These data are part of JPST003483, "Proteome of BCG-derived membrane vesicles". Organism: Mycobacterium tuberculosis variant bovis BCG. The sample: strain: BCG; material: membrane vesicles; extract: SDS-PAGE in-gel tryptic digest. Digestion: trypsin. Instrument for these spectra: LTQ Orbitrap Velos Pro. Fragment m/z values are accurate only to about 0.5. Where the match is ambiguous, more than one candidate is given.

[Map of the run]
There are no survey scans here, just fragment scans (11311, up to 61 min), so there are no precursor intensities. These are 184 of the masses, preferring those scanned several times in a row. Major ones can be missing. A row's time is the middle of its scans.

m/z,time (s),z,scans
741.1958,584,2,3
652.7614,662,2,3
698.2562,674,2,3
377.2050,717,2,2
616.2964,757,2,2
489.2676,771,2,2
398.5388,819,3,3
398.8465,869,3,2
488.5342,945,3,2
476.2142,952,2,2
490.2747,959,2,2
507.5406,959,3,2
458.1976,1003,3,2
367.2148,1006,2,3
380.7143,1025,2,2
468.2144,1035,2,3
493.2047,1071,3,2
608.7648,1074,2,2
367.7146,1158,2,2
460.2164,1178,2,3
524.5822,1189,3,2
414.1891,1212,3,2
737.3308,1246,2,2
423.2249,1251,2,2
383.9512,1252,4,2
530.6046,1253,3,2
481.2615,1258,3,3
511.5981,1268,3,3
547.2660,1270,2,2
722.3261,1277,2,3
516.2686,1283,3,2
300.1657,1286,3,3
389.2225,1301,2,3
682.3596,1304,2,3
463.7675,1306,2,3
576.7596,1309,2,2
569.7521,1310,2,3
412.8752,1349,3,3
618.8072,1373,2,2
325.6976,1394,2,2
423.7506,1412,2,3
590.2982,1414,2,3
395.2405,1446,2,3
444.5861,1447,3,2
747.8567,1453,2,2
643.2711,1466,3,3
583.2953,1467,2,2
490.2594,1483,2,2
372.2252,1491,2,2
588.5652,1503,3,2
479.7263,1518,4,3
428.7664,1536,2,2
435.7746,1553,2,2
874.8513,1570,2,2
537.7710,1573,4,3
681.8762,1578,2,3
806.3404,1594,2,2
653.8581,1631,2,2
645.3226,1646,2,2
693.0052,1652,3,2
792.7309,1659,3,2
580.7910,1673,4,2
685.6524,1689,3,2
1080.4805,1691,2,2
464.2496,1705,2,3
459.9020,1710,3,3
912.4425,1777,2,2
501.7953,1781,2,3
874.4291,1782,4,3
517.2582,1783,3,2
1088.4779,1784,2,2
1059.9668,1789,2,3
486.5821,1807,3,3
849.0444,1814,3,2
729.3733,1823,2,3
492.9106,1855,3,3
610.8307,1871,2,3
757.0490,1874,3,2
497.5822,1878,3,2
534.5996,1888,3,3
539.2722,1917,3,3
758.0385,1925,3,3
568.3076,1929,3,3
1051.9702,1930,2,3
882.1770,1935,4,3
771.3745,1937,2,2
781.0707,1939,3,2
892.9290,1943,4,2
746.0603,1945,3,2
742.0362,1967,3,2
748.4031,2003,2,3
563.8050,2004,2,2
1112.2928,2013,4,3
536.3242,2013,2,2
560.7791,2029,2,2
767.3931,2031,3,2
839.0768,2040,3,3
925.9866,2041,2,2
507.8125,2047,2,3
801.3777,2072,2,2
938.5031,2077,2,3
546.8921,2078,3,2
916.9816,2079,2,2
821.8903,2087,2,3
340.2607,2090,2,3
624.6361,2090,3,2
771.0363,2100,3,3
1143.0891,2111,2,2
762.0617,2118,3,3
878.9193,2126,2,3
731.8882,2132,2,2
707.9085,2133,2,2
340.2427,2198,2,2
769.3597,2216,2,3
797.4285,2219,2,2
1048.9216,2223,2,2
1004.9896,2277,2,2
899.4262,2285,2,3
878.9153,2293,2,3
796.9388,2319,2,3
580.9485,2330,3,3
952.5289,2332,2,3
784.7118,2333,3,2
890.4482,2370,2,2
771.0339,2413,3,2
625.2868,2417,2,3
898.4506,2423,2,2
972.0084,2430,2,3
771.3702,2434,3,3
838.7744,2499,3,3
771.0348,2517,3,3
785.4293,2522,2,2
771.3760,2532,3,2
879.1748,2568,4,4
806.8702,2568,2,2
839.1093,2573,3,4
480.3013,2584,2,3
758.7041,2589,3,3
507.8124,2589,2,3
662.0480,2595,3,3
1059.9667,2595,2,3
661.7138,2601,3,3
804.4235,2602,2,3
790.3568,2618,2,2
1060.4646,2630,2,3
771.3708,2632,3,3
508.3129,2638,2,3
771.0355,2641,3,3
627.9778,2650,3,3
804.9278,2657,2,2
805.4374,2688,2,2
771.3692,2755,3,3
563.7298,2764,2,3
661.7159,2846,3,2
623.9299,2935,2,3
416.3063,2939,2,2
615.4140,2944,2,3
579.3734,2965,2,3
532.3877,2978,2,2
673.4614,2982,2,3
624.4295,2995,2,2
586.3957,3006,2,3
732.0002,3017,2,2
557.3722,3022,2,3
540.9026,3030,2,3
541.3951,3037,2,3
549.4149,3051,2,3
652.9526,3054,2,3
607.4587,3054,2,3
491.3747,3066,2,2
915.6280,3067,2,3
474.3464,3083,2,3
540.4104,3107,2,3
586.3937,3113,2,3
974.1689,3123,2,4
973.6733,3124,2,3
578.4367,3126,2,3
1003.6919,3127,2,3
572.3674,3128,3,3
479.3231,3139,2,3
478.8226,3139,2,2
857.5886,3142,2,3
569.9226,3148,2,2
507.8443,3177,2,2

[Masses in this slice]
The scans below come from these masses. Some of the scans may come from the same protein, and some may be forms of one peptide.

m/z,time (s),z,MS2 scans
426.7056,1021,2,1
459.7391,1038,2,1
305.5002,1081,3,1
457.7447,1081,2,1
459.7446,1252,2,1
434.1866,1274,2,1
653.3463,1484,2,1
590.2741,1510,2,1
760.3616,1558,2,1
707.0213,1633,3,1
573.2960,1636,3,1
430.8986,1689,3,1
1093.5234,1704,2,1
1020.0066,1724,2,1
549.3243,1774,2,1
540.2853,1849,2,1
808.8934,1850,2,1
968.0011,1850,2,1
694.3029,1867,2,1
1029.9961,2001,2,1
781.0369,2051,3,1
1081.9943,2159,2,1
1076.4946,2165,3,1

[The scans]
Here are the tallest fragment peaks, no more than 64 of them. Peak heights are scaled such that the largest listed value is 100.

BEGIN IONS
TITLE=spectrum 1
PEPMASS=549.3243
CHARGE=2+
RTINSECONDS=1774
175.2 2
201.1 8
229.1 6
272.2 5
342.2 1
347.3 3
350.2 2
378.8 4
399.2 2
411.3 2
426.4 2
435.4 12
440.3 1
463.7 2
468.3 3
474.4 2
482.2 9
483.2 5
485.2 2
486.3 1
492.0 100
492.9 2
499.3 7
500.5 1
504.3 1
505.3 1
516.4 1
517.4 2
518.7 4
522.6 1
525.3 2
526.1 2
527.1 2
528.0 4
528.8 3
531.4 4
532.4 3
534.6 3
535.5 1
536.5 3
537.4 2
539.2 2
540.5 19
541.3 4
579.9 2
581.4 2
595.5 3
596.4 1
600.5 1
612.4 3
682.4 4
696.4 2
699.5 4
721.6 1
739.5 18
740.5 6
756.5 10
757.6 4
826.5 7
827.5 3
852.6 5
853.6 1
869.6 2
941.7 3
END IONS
Matches: {"DLLGSIARPR": "99%"}
Assignments: 492.0 y9^2 | 540.5 parent-H2O^2 | 739.5 y7-NH3 | 435.4 y8^2 | 756.5 y7 | 482.2 y4-NH3 | 201.1 a2 | 826.5 b8 | 499.3 y4 | 740.5 y7-NH3 M+1 | 229.1 b2 | 272.2 y2 | 682.4 y6-NH3 | 378.8 y7^2 | 757.6 y7 M+1 | 699.5 y6 | 612.4 y5 | 827.5 b8 M+1 | 468.3 b5-H2O | 869.6 y8 | 411.3 y3-NH3 | 350.2 y6^2 | 399.2 b4 | 500.5 y4 M+1

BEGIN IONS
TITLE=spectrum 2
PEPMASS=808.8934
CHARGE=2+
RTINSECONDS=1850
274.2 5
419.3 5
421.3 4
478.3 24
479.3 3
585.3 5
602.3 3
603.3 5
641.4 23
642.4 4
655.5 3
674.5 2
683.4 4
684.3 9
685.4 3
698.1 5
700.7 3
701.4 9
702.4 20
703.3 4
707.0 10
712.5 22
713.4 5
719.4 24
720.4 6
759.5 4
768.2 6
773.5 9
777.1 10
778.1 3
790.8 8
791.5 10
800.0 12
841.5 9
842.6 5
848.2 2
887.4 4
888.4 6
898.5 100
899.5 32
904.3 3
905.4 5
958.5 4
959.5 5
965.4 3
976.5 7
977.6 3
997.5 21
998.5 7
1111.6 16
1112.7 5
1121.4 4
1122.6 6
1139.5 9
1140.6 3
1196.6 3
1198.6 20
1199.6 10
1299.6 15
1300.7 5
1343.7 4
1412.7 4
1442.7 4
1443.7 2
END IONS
Matches: {"GM[Oxidation]LTSNVGEAYGFVR": "99%"}
Assignments: 898.5 y8 | 899.5 y8 M+1 | 478.3 y4 | 719.4 b7 | 641.4 y5 | 712.5 y6 | 997.5 y9 | 702.4 b7-NH3 | 1198.6 y11 | 1111.6 y10 | 1299.6 y12 | 800.0 parent-H2O^2 | 707.0 y13^2 | 1199.6 y11 M+1 | 701.4 b7-H2O | 841.5 y7 | 1139.5 b11 | 998.5 y9 M+1 | 976.5 b10 | 888.4 b9-NH3 | 720.4 b7 M+1 | 1122.6 b11-NH3 | 1300.7 y12 M+1 | 842.6 y7 M+1 | 905.4 b9 | 713.4 y6 M+1 | 603.3 b6-NH3 | 274.2 y2 | 959.5 b10-NH3 | 419.3 b4 | 1112.7 y10 M+1 | 642.4 y5 M+1 | 1442.7 b14 | 421.3 y3 | 1343.7 b13 | 1412.7 y13 | 703.3 b7-NH3 M+1 | 887.4 b9-H2O | 759.5 b8-NH3 | 958.5 b10-H2O | 1140.6 b11 M+1 | 977.6 b10 M+1 | 602.3 b6-H2O | 1196.6 b12 | 479.3 y4 M+1 | 1443.7 b14 M+1

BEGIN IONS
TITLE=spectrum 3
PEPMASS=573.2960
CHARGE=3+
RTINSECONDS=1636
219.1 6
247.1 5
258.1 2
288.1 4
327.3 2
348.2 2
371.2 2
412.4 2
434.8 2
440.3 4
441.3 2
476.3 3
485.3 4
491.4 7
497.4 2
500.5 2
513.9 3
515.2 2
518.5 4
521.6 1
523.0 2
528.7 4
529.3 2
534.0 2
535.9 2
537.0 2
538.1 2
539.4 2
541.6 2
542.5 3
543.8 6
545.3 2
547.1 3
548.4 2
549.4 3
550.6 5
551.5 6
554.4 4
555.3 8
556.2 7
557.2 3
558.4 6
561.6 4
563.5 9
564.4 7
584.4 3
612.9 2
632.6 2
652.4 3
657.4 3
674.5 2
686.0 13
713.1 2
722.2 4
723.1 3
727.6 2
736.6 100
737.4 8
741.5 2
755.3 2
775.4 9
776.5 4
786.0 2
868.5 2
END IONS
Matches: {"FVTGEQGMGHVVLSTR": "99%"}
Assignments: 736.6 y14^2 | 686.0 y13^2 | 563.5 b11-H2O^2 | 219.1 a2 | 247.1 b2 | 476.3 y4 | 674.5 y6 | 786.0 y15^2

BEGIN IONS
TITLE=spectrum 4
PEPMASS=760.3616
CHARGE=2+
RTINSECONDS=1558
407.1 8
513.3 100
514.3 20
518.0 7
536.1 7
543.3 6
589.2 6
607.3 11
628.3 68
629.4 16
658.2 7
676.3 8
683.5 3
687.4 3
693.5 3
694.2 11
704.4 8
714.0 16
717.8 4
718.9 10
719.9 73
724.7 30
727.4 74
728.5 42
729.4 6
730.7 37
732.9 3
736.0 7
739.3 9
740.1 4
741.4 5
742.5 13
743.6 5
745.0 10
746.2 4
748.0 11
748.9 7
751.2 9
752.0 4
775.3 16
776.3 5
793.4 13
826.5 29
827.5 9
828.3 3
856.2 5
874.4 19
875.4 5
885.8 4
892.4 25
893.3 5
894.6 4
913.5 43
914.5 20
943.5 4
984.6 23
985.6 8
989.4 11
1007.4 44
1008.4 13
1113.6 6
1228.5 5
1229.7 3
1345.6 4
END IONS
Matches: {"M[Oxidation]GSDEASVVDPQLR": "99%"}
Assignments: 513.3 y4 | 727.4 y6 | 628.3 y5 | 1007.4 b10 | 913.5 y8 | 728.5 y6 M+1 | 826.5 y7 | 892.4 b9 | 984.6 y9 | 514.3 y4 M+1 | 914.5 y8 M+1 | 874.4 b9-H2O | 629.4 y5 M+1 | 775.3 b8-H2O | 1008.4 b10 M+1 | 793.4 b8 | 694.2 b7 | 607.3 b6 | 989.4 b10-H2O | 827.5 y7 M+1 | 751.2 parent-H2O^2 | 407.1 b4 | 676.3 b7-H2O | 985.6 y9 M+1 | 536.1 b5 | 589.2 b6-H2O | 1113.6 y10 | 893.3 b9 M+1 | 776.3 b8-H2O M+1 | 1228.5 y11 | 1345.6 b13

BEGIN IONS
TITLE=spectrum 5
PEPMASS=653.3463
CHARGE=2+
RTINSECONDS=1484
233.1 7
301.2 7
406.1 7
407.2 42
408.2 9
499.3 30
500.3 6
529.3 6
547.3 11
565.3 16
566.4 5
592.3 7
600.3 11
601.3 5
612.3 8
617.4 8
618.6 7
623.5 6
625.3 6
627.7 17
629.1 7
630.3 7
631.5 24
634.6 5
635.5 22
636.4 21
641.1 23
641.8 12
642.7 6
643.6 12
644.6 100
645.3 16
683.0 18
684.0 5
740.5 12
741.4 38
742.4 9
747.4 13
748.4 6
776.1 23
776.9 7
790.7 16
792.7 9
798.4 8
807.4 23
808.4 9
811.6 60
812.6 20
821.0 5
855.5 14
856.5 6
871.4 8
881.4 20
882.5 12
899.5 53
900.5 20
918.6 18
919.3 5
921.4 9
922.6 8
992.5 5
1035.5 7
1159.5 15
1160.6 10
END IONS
Matches: {"NRLDLEGTPYK": "99%"}
Assignments: 644.6 parent-H2O^2 | 899.5 b8 | 407.2 y3 | 741.4 b6 | 499.3 b4 | 807.4 y7 | 881.4 b8-H2O | 900.5 b8 M+1 | 565.3 y5 | 1159.5 b10 | 882.5 b8-H2O M+1 | 1160.6 b10 M+1 | 408.2 y3 M+1 | 742.4 b6 M+1 | 808.4 y7 M+1 | 612.3 b5 | 798.4 b7 | 1035.5 y9 | 500.3 b4 M+1 | 566.4 y5 M+1

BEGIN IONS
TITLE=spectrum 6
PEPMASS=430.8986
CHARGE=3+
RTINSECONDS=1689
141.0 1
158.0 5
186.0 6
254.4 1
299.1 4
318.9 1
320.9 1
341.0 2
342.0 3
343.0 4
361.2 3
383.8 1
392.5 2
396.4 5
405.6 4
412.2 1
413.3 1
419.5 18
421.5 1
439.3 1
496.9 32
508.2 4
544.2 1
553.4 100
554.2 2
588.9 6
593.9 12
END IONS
Matches: {"NALDKLQFADR": "99%"}
Assignments: 553.4 y9^2 | 496.9 y8^2 | 186.0 b2 | 588.9 y10^2 | 299.1 b3 | 508.2 y4 | 361.2 y3 | 392.5 b7^2

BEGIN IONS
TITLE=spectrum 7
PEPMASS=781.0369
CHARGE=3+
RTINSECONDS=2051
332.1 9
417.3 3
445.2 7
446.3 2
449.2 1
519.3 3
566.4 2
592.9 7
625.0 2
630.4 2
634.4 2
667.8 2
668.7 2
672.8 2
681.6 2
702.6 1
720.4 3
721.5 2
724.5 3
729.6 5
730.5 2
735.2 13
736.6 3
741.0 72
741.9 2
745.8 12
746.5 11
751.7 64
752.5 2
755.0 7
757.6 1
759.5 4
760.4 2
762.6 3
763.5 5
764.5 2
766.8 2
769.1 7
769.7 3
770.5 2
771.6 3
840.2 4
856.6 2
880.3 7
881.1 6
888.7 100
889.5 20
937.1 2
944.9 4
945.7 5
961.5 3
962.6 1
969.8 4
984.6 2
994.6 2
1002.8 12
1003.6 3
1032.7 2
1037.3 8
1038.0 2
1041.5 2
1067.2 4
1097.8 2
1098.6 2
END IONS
Matches: no peptide assigned

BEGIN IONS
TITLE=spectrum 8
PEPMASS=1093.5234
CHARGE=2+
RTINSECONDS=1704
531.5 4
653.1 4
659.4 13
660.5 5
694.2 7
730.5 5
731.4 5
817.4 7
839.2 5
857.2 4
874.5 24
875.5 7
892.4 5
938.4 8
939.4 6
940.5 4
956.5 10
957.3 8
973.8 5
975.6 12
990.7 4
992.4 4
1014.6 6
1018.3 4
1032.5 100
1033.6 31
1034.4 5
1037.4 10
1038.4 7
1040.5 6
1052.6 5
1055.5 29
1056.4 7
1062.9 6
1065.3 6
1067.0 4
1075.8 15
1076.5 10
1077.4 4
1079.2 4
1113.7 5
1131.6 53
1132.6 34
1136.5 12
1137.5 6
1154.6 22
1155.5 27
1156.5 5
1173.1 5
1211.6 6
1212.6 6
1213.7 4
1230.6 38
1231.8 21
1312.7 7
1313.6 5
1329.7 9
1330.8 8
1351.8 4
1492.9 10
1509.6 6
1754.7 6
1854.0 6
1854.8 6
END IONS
Matches: {"M[Oxidation]DTQSDYVVVGTGSAGAVVASR": "99%"}
Assignments: 1032.5 y12 | 1131.6 y13 | 1230.6 y14 | 1132.6 y13 M+1 | 1033.6 y12 M+1 | 1055.5 b9 | 874.5 y10 | 1154.6 b10 | 1231.8 y14 M+1 | 659.4 y7 | 1136.5 b10-H2O | 975.6 y11 | 1492.9 y16 | 956.5 b8 | 1037.4 b9-H2O | 1329.7 y15 | 938.4 b8-H2O | 1330.8 y15 M+1 | 875.5 y10 M+1 | 817.4 y9 | 694.2 b6 | 1056.4 b9 M+1 | 1754.7 b18 | 1509.6 b15-H2O | 1212.6 y14-H2O | 1211.6 b11 | 1014.6 y12-H2O | 1854.8 b19 M+1 | 1854.0 b19 | 660.5 y7 M+1 | 730.5 y8 | 1113.7 y13-H2O | 839.2 b7-H2O | 531.5 y5 | 857.2 b7

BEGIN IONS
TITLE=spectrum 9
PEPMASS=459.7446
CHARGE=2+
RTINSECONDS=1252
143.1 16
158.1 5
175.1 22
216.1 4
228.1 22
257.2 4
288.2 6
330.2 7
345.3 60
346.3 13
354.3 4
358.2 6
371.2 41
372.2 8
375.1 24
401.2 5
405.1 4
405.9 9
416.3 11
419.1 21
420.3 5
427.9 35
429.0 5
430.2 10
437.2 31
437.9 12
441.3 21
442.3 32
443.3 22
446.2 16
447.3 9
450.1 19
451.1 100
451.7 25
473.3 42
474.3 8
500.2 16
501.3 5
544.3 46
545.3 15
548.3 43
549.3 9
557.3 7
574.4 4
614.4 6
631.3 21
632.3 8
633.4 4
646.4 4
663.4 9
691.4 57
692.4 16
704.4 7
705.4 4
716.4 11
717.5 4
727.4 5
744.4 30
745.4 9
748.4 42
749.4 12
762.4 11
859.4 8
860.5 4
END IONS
Matches: {"RVDEMIR": "99%"}
Assignments: 451.1 parent-H2O^2 | 548.3 y4 | 371.2 b3 | 744.4 b6 | 175.1 y1 | 228.1 a2 | 419.1 y3 | 631.3 b5 | 500.2 b4 | 762.4 y6 | 663.4 y5 | 549.3 y4 M+1 | 632.3 b5 M+1 | 372.2 b3 M+1 | 288.2 y2 | 614.4 b5-NH3 | 401.2 y3-H2O | 158.1 y1-NH3 | 727.4 b6-NH3 | 420.3 y3 M+1 | 501.3 b4 M+1 | 354.3 b3-NH3

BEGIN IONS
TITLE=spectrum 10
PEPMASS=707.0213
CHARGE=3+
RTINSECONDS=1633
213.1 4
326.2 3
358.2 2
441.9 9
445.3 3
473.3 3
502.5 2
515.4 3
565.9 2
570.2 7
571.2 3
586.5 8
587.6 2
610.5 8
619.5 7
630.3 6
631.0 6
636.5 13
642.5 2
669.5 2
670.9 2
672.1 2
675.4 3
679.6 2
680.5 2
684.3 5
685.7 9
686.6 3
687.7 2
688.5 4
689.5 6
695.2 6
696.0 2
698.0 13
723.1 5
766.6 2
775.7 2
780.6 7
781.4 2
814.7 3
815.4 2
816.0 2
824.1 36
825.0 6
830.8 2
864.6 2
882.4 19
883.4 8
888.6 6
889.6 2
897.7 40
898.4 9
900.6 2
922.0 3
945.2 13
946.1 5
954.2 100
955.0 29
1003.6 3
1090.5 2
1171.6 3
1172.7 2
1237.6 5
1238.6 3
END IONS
Matches: {"IVLFSDGKETM[Oxidation]PTNPDNPK": "99%"}
Assignments: 954.2 y17^2 | 897.7 y16^2 | 824.1 y15^2 or b15^2 | 882.4 y8 | 945.2 y17-H2O^2 | 636.5 y17^3 | 685.7 y12-H2O^2 or y12-NH3^2 | 441.9 y8^2 | 883.4 y8 M+1 | 610.5 b11-H2O^2 | 780.6 y14^2 | 619.5 b11^2 | 570.2 y5 | 684.3 y6 | 1237.6 b11 | 723.1 y13^2 | 213.1 b2 | 326.2 b3 | 1003.6 y18^2 | 515.4 y9^2 | 1238.6 b11 M+1 | 675.4 b6 | 445.3 a4 | 571.2 y5 M+1 | 775.7 b14^2 | 1090.5 b10

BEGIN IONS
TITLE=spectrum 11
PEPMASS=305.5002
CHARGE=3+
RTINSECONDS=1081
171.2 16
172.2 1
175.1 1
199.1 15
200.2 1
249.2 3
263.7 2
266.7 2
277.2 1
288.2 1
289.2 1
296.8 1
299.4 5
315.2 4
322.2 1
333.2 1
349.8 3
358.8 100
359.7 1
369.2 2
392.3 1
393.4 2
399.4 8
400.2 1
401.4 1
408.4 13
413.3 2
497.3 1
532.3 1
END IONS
Matches: {"VVSPYGHR": "99%"}
Assignments: 358.8 y6^2 | 171.2 a2 | 199.1 b2 | 408.4 y7^2 | 399.4 y7-H2O^2 | 315.2 y5^2 | 349.8 y6-H2O^2 | 369.2 y3

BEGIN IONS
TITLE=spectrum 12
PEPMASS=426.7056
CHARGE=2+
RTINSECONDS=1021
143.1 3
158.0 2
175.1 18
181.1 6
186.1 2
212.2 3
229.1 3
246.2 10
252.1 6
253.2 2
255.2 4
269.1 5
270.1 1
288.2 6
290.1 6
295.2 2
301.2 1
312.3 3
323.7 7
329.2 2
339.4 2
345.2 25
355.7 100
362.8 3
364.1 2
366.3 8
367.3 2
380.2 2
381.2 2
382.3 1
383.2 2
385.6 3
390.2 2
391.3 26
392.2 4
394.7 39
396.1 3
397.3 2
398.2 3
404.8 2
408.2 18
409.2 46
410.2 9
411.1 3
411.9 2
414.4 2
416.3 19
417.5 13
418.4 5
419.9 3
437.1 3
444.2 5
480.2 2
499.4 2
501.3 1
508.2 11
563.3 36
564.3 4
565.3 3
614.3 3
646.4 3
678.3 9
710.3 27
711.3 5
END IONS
Matches: {"AAM[Oxidation]M[Oxidation]AGLR": "99%"}
Assignments: 355.7 y6^2 | 563.3 y5 | 710.3 y6 | 391.3 y7^2 | 345.2 y3 | 416.3 y4 | 175.1 y1 | 508.2 b5 | 678.3 b7 | 288.2 y2 | 290.1 b3 | 711.3 y6 M+1 | 564.3 y5 M+1 | 565.3 b6 | 437.1 b4 | 143.1 b2 | 398.2 y4-H2O

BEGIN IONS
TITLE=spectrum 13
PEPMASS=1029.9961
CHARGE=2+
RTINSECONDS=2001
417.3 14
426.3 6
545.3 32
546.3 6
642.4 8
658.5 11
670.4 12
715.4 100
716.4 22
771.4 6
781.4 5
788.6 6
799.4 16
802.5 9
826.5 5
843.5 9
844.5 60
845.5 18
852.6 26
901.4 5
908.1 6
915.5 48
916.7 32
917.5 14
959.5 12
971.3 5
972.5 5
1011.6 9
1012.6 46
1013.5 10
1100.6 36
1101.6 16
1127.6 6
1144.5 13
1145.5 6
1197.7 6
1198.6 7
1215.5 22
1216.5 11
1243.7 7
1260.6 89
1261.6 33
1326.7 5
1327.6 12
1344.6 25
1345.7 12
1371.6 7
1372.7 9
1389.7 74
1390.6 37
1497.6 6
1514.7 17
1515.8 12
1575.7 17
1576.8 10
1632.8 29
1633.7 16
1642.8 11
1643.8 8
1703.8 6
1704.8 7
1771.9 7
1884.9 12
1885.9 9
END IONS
Matches: {"LLEAGWEC[Carbamidomethyl]ANAEGLQEIR": "99%"}
Assignments: 715.4 y6 | 1260.6 y11 | 1389.7 y12 | 844.5 y7 | 915.5 y8 | 1390.6 y12 M+1 | 1100.6 y10 | 1261.6 y11 M+1 | 545.3 y4 | 916.7 y8 M+1 | 1632.8 y14 | 852.6 y15^2 | 1344.6 b12 | 1215.5 b11 | 716.4 y6 M+1 | 845.5 y7 M+1 | 1575.7 y13 | 1514.7 b14 | 1633.7 y14 M+1 | 1101.6 y10 M+1 | 799.4 b7 | 417.3 y3 | 1144.5 b10 | 1884.9 b17 | 1327.6 b12-NH3 | 670.4 b6 | 1515.8 b14 M+1 | 959.5 b8 | 1345.7 b12 M+1 | 1216.5 b11 M+1 | 658.5 y5 | 1642.8 b15 | 1576.8 y13 M+1 | 1885.9 b17 M+1 | 1011.6 y9-H2O | 843.5 y15-H2O^2 | 1372.7 y12-NH3 | 642.4 a6 | 1643.8 b15 M+1 | 1371.6 y12-H2O | 1243.7 y11-NH3 | 1704.8 y15 M+1 | 1771.9 b16 | 1198.6 b11-NH3 | 1145.5 b10 M+1 | 1497.6 b14-NH3 | 546.3 y4 M+1 | 1703.8 y15 | 771.4 a7 | 1127.6 b10-NH3 | 908.1 y16-H2O^2 | 788.6 y13^2 | 1197.7 b11-H2O | 781.4 b7-H2O | 826.5 y7-H2O | 1326.7 b12-H2O

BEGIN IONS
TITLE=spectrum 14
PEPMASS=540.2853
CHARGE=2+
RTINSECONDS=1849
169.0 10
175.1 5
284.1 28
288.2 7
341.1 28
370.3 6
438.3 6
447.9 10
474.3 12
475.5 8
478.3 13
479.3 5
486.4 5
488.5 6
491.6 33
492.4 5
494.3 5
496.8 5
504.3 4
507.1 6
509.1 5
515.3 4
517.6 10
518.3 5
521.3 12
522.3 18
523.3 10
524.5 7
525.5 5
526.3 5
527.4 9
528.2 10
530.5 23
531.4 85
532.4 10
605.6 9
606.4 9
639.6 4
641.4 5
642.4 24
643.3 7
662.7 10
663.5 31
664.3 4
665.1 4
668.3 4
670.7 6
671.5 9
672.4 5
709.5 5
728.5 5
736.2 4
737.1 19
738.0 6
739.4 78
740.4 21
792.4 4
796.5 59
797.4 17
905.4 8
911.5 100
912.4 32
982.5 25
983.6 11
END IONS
Matches: {"PADGPPAWLR": "99%"}
Assignments: 911.5 y8 | 531.4 parent-H2O^2 | 739.4 y6 | 796.5 y7 | 491.6 y9^2 | 912.4 y8 M+1 | 341.1 b4 | 284.1 b3 | 982.5 y9 | 642.4 y5 | 740.4 y6 M+1 | 797.4 y7 M+1 | 474.3 y3 | 983.6 y9 M+1 | 169.0 b2 | 527.4 y4-H2O | 905.4 b9 | 643.3 y5 M+1 | 288.2 y2 | 370.3 y6^2 | 438.3 b5 | 175.1 y1 | 792.4 b8

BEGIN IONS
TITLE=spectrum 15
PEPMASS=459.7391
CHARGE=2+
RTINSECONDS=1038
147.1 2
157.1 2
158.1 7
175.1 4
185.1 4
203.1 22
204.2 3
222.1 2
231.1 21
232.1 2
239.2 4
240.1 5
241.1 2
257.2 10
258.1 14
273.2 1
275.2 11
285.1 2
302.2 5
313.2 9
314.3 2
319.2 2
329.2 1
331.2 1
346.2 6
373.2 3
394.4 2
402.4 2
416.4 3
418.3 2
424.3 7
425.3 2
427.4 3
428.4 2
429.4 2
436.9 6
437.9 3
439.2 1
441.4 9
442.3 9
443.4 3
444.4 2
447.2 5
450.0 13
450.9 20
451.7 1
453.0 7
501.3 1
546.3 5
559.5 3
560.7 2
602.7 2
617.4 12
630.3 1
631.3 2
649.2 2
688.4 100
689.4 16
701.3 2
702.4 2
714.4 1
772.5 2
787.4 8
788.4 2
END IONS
Matches: {"MVAAQEAAK": "99%"}
Assignments: 688.4 y7 | 203.1 a2 | 231.1 b2 | 450.9 parent-H2O^2 | 689.4 y7 M+1 | 617.4 y6 | 787.4 y8 | 302.2 b3 | 546.3 y5 | 373.2 b4 | 418.3 y4 | 701.3 b7 | 788.4 y8 M+1 | 501.3 b5 | 630.3 b6

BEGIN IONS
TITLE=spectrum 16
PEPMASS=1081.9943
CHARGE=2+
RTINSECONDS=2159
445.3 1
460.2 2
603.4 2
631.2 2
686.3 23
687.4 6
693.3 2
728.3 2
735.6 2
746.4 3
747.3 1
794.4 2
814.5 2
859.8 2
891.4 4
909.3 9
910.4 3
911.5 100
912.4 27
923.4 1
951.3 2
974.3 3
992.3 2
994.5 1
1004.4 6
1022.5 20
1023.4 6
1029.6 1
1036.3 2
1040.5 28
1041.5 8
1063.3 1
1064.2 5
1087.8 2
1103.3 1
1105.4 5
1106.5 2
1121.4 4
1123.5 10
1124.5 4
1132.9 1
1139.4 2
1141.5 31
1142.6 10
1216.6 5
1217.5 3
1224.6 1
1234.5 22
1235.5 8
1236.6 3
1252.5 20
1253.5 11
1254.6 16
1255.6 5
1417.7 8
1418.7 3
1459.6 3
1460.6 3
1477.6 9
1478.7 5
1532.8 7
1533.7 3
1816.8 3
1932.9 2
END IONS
Matches: {"SEIDWDYLTEPQPELDGR": "99%"}
Assignments: 911.5 y8 | 1141.5 y10 | 1040.5 y9 | 912.4 y8 M+1 | 686.3 y6 | 1234.5 b10-H2O | 1022.5 b8 | 1252.5 b10 | 1254.6 y11 | 1253.5 b10 M+1 | 1142.6 y10 M+1 | 1123.5 b9 | 1477.6 b12 | 909.3 b7 | 1235.5 b10-H2O M+1 | 1041.5 y9 M+1 | 1417.7 y12 | 1532.8 y13 | 1004.4 b8-H2O | 687.4 y6 M+1 | 1105.4 b9-H2O | 1255.6 y11 M+1 | 1478.7 b12 M+1 | 891.4 b7-H2O | 1418.7 y12 M+1 | 1459.6 b12-H2O | 1533.7 y13 M+1 | 746.4 b6 | 910.4 b7 M+1 | 728.3 b6-H2O | 859.8 y14^2 | 814.5 y7 | 631.2 b5 | 460.2 y4 | 747.3 b6 M+1

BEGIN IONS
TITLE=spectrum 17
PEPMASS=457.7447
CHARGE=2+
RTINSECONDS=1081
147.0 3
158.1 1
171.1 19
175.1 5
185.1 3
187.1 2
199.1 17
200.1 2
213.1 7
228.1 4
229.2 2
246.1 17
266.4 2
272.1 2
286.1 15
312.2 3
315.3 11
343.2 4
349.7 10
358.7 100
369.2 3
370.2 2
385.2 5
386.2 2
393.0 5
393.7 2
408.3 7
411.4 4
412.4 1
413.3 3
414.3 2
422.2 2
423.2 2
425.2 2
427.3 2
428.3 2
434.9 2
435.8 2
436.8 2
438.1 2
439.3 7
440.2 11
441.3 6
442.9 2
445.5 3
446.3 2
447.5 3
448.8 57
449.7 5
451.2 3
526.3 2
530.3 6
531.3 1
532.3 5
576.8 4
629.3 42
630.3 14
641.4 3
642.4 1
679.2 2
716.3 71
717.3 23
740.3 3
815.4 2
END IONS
Same neutral mass as scan 11, in a different charge state and at about the same time. The peaks in common include that scan's b2, y3, y5^2, y6^2 and y7^2.
Matches: {"VVSPYGHR": "99%"}
Assignments: 358.7 y6^2 | 716.3 y6 | 448.8 parent-H2O^2 | 629.3 y5 | 717.3 y6 M+1 | 171.1 a2 | 199.1 b2 | 286.1 b3 | 630.3 y5 M+1 | 315.3 y5^2 | 349.7 y6-H2O^2 | 408.3 y7^2 | 175.1 y1 | 532.3 y4 | 312.2 y2 | 740.3 b7 | 369.2 y3

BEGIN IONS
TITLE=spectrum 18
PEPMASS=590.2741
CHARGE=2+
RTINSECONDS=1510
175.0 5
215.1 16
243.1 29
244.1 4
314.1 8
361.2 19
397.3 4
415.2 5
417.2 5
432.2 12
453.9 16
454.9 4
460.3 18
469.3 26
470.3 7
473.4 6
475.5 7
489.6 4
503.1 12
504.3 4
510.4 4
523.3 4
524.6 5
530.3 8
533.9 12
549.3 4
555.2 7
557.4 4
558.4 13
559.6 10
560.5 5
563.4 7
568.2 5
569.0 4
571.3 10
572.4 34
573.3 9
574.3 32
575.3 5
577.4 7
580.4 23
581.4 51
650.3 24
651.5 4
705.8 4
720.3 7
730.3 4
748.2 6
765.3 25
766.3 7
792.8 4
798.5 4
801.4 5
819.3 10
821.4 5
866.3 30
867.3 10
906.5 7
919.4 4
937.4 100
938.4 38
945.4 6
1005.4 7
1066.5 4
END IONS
Matches: {"IEATDM[Oxidation]AAWR": "99%"}
Assignments: 937.4 y8 | 581.4 parent-H2O^2 | 938.4 y8 M+1 | 866.3 y7 | 243.1 b2 | 469.3 y8^2 | 765.3 y6 | 650.3 y5 | 361.2 y2 | 460.3 y8-H2O^2 | 215.1 a2 | 432.2 y3 | 533.9 y9^2 | 503.1 y4 | 867.3 y7 M+1 | 819.3 b8 | 530.3 b5 | 314.1 b3 | 1005.4 b9 | 766.3 y6 M+1 | 720.3 a7 | 175.0 y1 | 801.4 b8-H2O | 919.4 y8-H2O | 504.3 y4 M+1 | 651.5 y5 M+1 | 397.3 b4-H2O | 1066.5 y9 | 730.3 b7-H2O

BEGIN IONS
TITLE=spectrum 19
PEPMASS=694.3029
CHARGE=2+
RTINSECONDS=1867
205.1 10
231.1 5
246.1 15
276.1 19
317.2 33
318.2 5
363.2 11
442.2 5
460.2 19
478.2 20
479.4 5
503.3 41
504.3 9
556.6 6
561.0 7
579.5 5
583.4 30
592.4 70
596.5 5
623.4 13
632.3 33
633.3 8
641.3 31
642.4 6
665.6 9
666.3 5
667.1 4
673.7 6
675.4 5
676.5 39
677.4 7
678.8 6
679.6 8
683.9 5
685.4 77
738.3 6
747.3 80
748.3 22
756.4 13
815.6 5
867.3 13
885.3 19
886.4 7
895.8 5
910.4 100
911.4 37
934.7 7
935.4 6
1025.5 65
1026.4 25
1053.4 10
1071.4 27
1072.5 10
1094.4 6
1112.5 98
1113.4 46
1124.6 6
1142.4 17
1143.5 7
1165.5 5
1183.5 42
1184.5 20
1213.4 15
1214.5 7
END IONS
Matches: {"GFASDYDEWAAR": "99%"}
Assignments: 910.4 y7 | 1112.5 y9 | 747.3 y6 | 685.4 parent-H2O^2 | 592.4 y10^2 | 1025.5 y8 | 1113.4 y9 M+1 | 1183.5 y10 | 503.3 y4 | 911.4 y7 M+1 | 317.2 y3 | 632.3 y5 | 641.3 b6 | 1071.4 b9 | 1026.4 y8 M+1 | 748.3 y6 M+1 | 478.2 b5 | 1184.5 y10 M+1 | 460.2 b5-H2O | 276.1 b3 | 885.3 b8 | 1142.4 b10 | 1213.4 b11 | 246.1 y2 | 867.3 b8-H2O | 756.4 b7 | 623.4 b6-H2O | 363.2 b4 | 1072.5 b9 M+1 | 205.1 b2 | 1053.4 b9-H2O | 504.3 y4 M+1 | 633.3 y5 M+1 | 1214.5 b11 M+1 | 1143.5 b10 M+1 | 886.4 b8 M+1 | 1094.4 y9-H2O | 738.3 b7-H2O | 642.4 b6 M+1 | 1124.6 b10-H2O | 556.6 y9^2 | 1165.5 y10-H2O | 479.4 b5 M+1

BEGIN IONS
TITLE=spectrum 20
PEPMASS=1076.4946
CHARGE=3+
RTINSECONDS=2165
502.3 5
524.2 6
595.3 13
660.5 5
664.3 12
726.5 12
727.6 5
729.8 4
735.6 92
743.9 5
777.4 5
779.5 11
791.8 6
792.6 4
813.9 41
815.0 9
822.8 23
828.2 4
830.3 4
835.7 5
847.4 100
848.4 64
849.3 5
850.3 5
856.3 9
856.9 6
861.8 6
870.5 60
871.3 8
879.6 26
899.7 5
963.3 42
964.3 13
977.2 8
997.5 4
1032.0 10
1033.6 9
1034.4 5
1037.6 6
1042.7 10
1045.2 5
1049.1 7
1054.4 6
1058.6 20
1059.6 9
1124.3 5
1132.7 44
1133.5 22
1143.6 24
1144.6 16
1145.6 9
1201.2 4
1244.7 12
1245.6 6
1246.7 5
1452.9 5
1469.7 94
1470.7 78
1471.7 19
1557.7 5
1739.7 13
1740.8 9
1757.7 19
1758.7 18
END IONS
Matches: not identified

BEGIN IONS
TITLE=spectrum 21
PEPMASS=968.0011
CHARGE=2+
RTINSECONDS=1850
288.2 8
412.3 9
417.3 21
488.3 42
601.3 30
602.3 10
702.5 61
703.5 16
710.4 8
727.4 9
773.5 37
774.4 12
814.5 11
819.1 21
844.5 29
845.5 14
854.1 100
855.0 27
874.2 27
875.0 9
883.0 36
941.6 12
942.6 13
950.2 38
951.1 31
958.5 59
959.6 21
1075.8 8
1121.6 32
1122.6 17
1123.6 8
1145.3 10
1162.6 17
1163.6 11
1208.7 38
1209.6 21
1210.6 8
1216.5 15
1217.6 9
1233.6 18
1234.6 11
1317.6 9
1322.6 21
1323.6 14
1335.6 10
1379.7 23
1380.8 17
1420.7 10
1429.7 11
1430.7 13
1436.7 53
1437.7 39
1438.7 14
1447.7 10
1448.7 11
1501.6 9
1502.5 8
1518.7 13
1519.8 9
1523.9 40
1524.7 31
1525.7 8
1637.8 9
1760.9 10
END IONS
Matches: {"VAQLSGGNSYNAATLAELR": "99%"}
Assignments: 702.5 y6 | 958.5 y9 | 1436.7 y14 | 488.3 y4 | 1523.9 y15 | 1437.7 y14 M+1 | 1208.7 y11 | 773.5 y7 | 883.0 y17^2 | 1121.6 y10 | 1524.7 y15 M+1 | 601.3 y5 | 844.5 y8 | 1379.7 y13 | 959.6 y9 M+1 | 1209.6 y11 M+1 | 819.1 y16^2 | 1322.6 y12 | 417.3 y3 | 1233.6 b13 | 1162.6 b12 | 1122.6 y10 M+1 | 1380.8 y13 M+1 | 703.5 y6 M+1 | 1216.5 b13-NH3 | 845.5 y8 M+1 | 1323.6 y12 M+1 | 1518.7 b16 | 1430.7 b15-NH3 | 941.6 y9-NH3 | 774.4 y7 M+1 | 1448.7 b15 M+1 | 1163.6 b12 M+1 | 1429.7 b15-H2O | 814.5 b9 | 1234.6 b13 M+1 | 1447.7 b15 | 1760.9 b18 | 602.3 y5 M+1 | 1317.6 b14-NH3 | 727.4 b8 | 1217.6 b13-NH3 M+1 | 1519.8 b16 M+1 | 412.3 b4 | 710.4 b8-NH3 | 288.2 y2

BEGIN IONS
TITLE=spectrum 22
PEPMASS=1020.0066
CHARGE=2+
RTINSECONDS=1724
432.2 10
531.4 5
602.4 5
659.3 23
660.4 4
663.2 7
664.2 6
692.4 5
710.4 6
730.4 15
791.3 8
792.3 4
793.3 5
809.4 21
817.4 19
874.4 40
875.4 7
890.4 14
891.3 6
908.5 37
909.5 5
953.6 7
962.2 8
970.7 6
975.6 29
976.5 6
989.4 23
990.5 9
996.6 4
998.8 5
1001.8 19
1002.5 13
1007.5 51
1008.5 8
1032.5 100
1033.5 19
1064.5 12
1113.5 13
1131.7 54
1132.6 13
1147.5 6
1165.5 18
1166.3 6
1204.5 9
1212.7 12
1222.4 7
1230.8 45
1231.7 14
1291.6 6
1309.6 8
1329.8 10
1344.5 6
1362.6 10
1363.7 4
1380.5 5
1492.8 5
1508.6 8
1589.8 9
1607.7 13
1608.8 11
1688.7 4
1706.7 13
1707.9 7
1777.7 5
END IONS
Relative to scan 8, the neutral mass is about 147.03 Da lighter. The peaks in common include that scan's y9, y10, y11, y12, y13, y14, y15 and y16. Moved by the same mass: that scan's b8 to 809.4 (b7 here), b9 to 908.5 (b8 here), b10 to 1007.5 (b9 here), b11 to 1064.5 (b10 here), b18 to 1607.7 (b17 here).
Matches: {"DTQSDYVVVGTGSAGAVVASR": "99%"}
Assignments: 1032.5 y12 | 1131.7 y13 | 1007.5 b9 | 1230.8 y14 | 874.4 y10 | 908.5 b8 | 975.6 y11 | 989.4 b9-H2O | 659.3 y7 | 809.4 b7 | 817.4 y9 | 1033.5 y12 M+1 | 1165.5 b11 | 730.4 y8 | 1231.7 y14 M+1 | 890.4 b8-H2O | 1132.6 y13 M+1 | 1706.7 b18 | 1607.7 b17 | 1113.5 y13-H2O | 1064.5 b10 | 1212.7 y14-H2O | 1608.8 b17 M+1 | 1329.8 y15 | 432.2 y4 or b4 | 1362.6 b14-H2O | 1589.8 y17-H2O | 1204.5 b12-H2O | 1008.5 b9 M+1 | 1309.6 b13 | 791.3 b7-H2O | 1508.6 b16 | 953.6 y20-H2O^2 | 1707.9 b18 M+1 | 1222.4 b12 | 875.4 y10 M+1 | 976.5 y11 M+1 | 1166.3 b11 M+1 | 1147.5 b11-H2O | 1291.6 b13-H2O | 1492.8 y16 | 1777.7 b19 | 531.4 y5 | 909.5 b8 M+1 | 692.4 b6-H2O | 1380.5 b14 | 602.4 y6 | 1688.7 b18-H2O | 660.4 y7 M+1

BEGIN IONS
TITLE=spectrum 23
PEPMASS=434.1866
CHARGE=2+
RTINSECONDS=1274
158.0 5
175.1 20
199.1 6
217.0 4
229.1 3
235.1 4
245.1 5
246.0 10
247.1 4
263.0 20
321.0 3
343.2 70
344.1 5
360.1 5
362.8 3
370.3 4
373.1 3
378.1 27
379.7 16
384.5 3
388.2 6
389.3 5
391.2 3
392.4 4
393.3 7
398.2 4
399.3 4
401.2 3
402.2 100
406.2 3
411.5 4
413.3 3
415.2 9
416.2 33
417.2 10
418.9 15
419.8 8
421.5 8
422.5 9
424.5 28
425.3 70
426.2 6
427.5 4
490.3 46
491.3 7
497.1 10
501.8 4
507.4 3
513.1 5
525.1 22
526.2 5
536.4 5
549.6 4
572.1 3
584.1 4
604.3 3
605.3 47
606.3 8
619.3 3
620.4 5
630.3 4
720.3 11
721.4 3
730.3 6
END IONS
Matches: {"M[Oxidation]DDFPAR": "99%"}
Assignments: 343.2 y3 | 425.3 parent-H2O^2 | 605.3 y5 | 490.3 y4 | 378.1 b3 | 525.1 b4 | 263.0 b2 | 175.1 y1 | 720.3 y6 | 246.0 y2 | 497.1 a4 | 606.3 y5 M+1 | 491.3 y4 M+1 | 158.0 y1-NH3 | 360.1 b3-H2O | 526.2 b4 M+1 | 235.1 a2 | 721.4 y6 M+1 | 229.1 y2-NH3

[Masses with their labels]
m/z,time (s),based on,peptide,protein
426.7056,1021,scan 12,AAM[Oxidation]M[Oxidation]AGLR,Rv1279
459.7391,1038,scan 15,MVAAQEAAK,Rv1481
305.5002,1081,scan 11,VVSPYGHR,hsaC
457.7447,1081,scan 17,VVSPYGHR,hsaC
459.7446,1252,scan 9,RVDEMIR,hsaC
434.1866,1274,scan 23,M[Oxidation]DDFPAR,hsaC
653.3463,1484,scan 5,NRLDLEGTPYK,hsaC
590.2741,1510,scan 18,IEATDM[Oxidation]AAWR,hsaC
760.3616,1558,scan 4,M[Oxidation]GSDEASVVDPQLR,Rv1279
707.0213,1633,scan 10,IVLFSDGKETM[Oxidation]PTNPDNPK,Rv1481
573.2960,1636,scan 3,FVTGEQGMGHVVLSTR,hsaC
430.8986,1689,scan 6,NALDKLQFADR,Rv1481
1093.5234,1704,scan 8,M[Oxidation]DTQSDYVVVGTGSAGAVVASR,Rv1279
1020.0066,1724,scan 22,DTQSDYVVVGTGSAGAVVASR,Rv1279
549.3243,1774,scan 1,DLLGSIARPR,Rv1279
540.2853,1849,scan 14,PADGPPAWLR,hsaC
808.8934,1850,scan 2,GM[Oxidation]LTSNVGEAYGFVR,Rv1279
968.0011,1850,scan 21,VAQLSGGNSYNAATLAELR,Rv1481
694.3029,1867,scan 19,GFASDYDEWAAR,Rv1279
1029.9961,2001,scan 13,LLEAGWEC[Carbamidomethyl]ANAEGLQEIR,hsaC
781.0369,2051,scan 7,unlabelled,-
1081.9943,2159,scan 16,SEIDWDYLTEPQPELDGR,Rv1279
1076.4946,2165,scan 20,unlabelled,-

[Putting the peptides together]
- Scans 1, 2, 4, 8, 12, 16, 19 and 22: 8 peptides of Uncharacterized GMC-type oxidoreductase Rv1279 (Rv1279, P9WMV5). These scans cover residues 1-22, 57-74, 98-109, 328-342, 416-423, 436-445 and 475-488 of its 528 residues.
- Scans 3, 5, 9, 11, 13, 14, 17, 18 and 23: 8 peptides of Iron-dependent extradiol dioxygenase (hsaC, P9WNW7). These scans cover residues 11-20, 44-50, 61-89, 100-106, 128-151 and 182-191 of its 300 residues.
- Scans 6, 10, 15 and 21: 4 peptides of UPF0353 protein Rv1481 (Rv1481, P9WFJ7). These scans cover residues 119-127, 163-173, 205-223 and 270-288 of its 335 residues.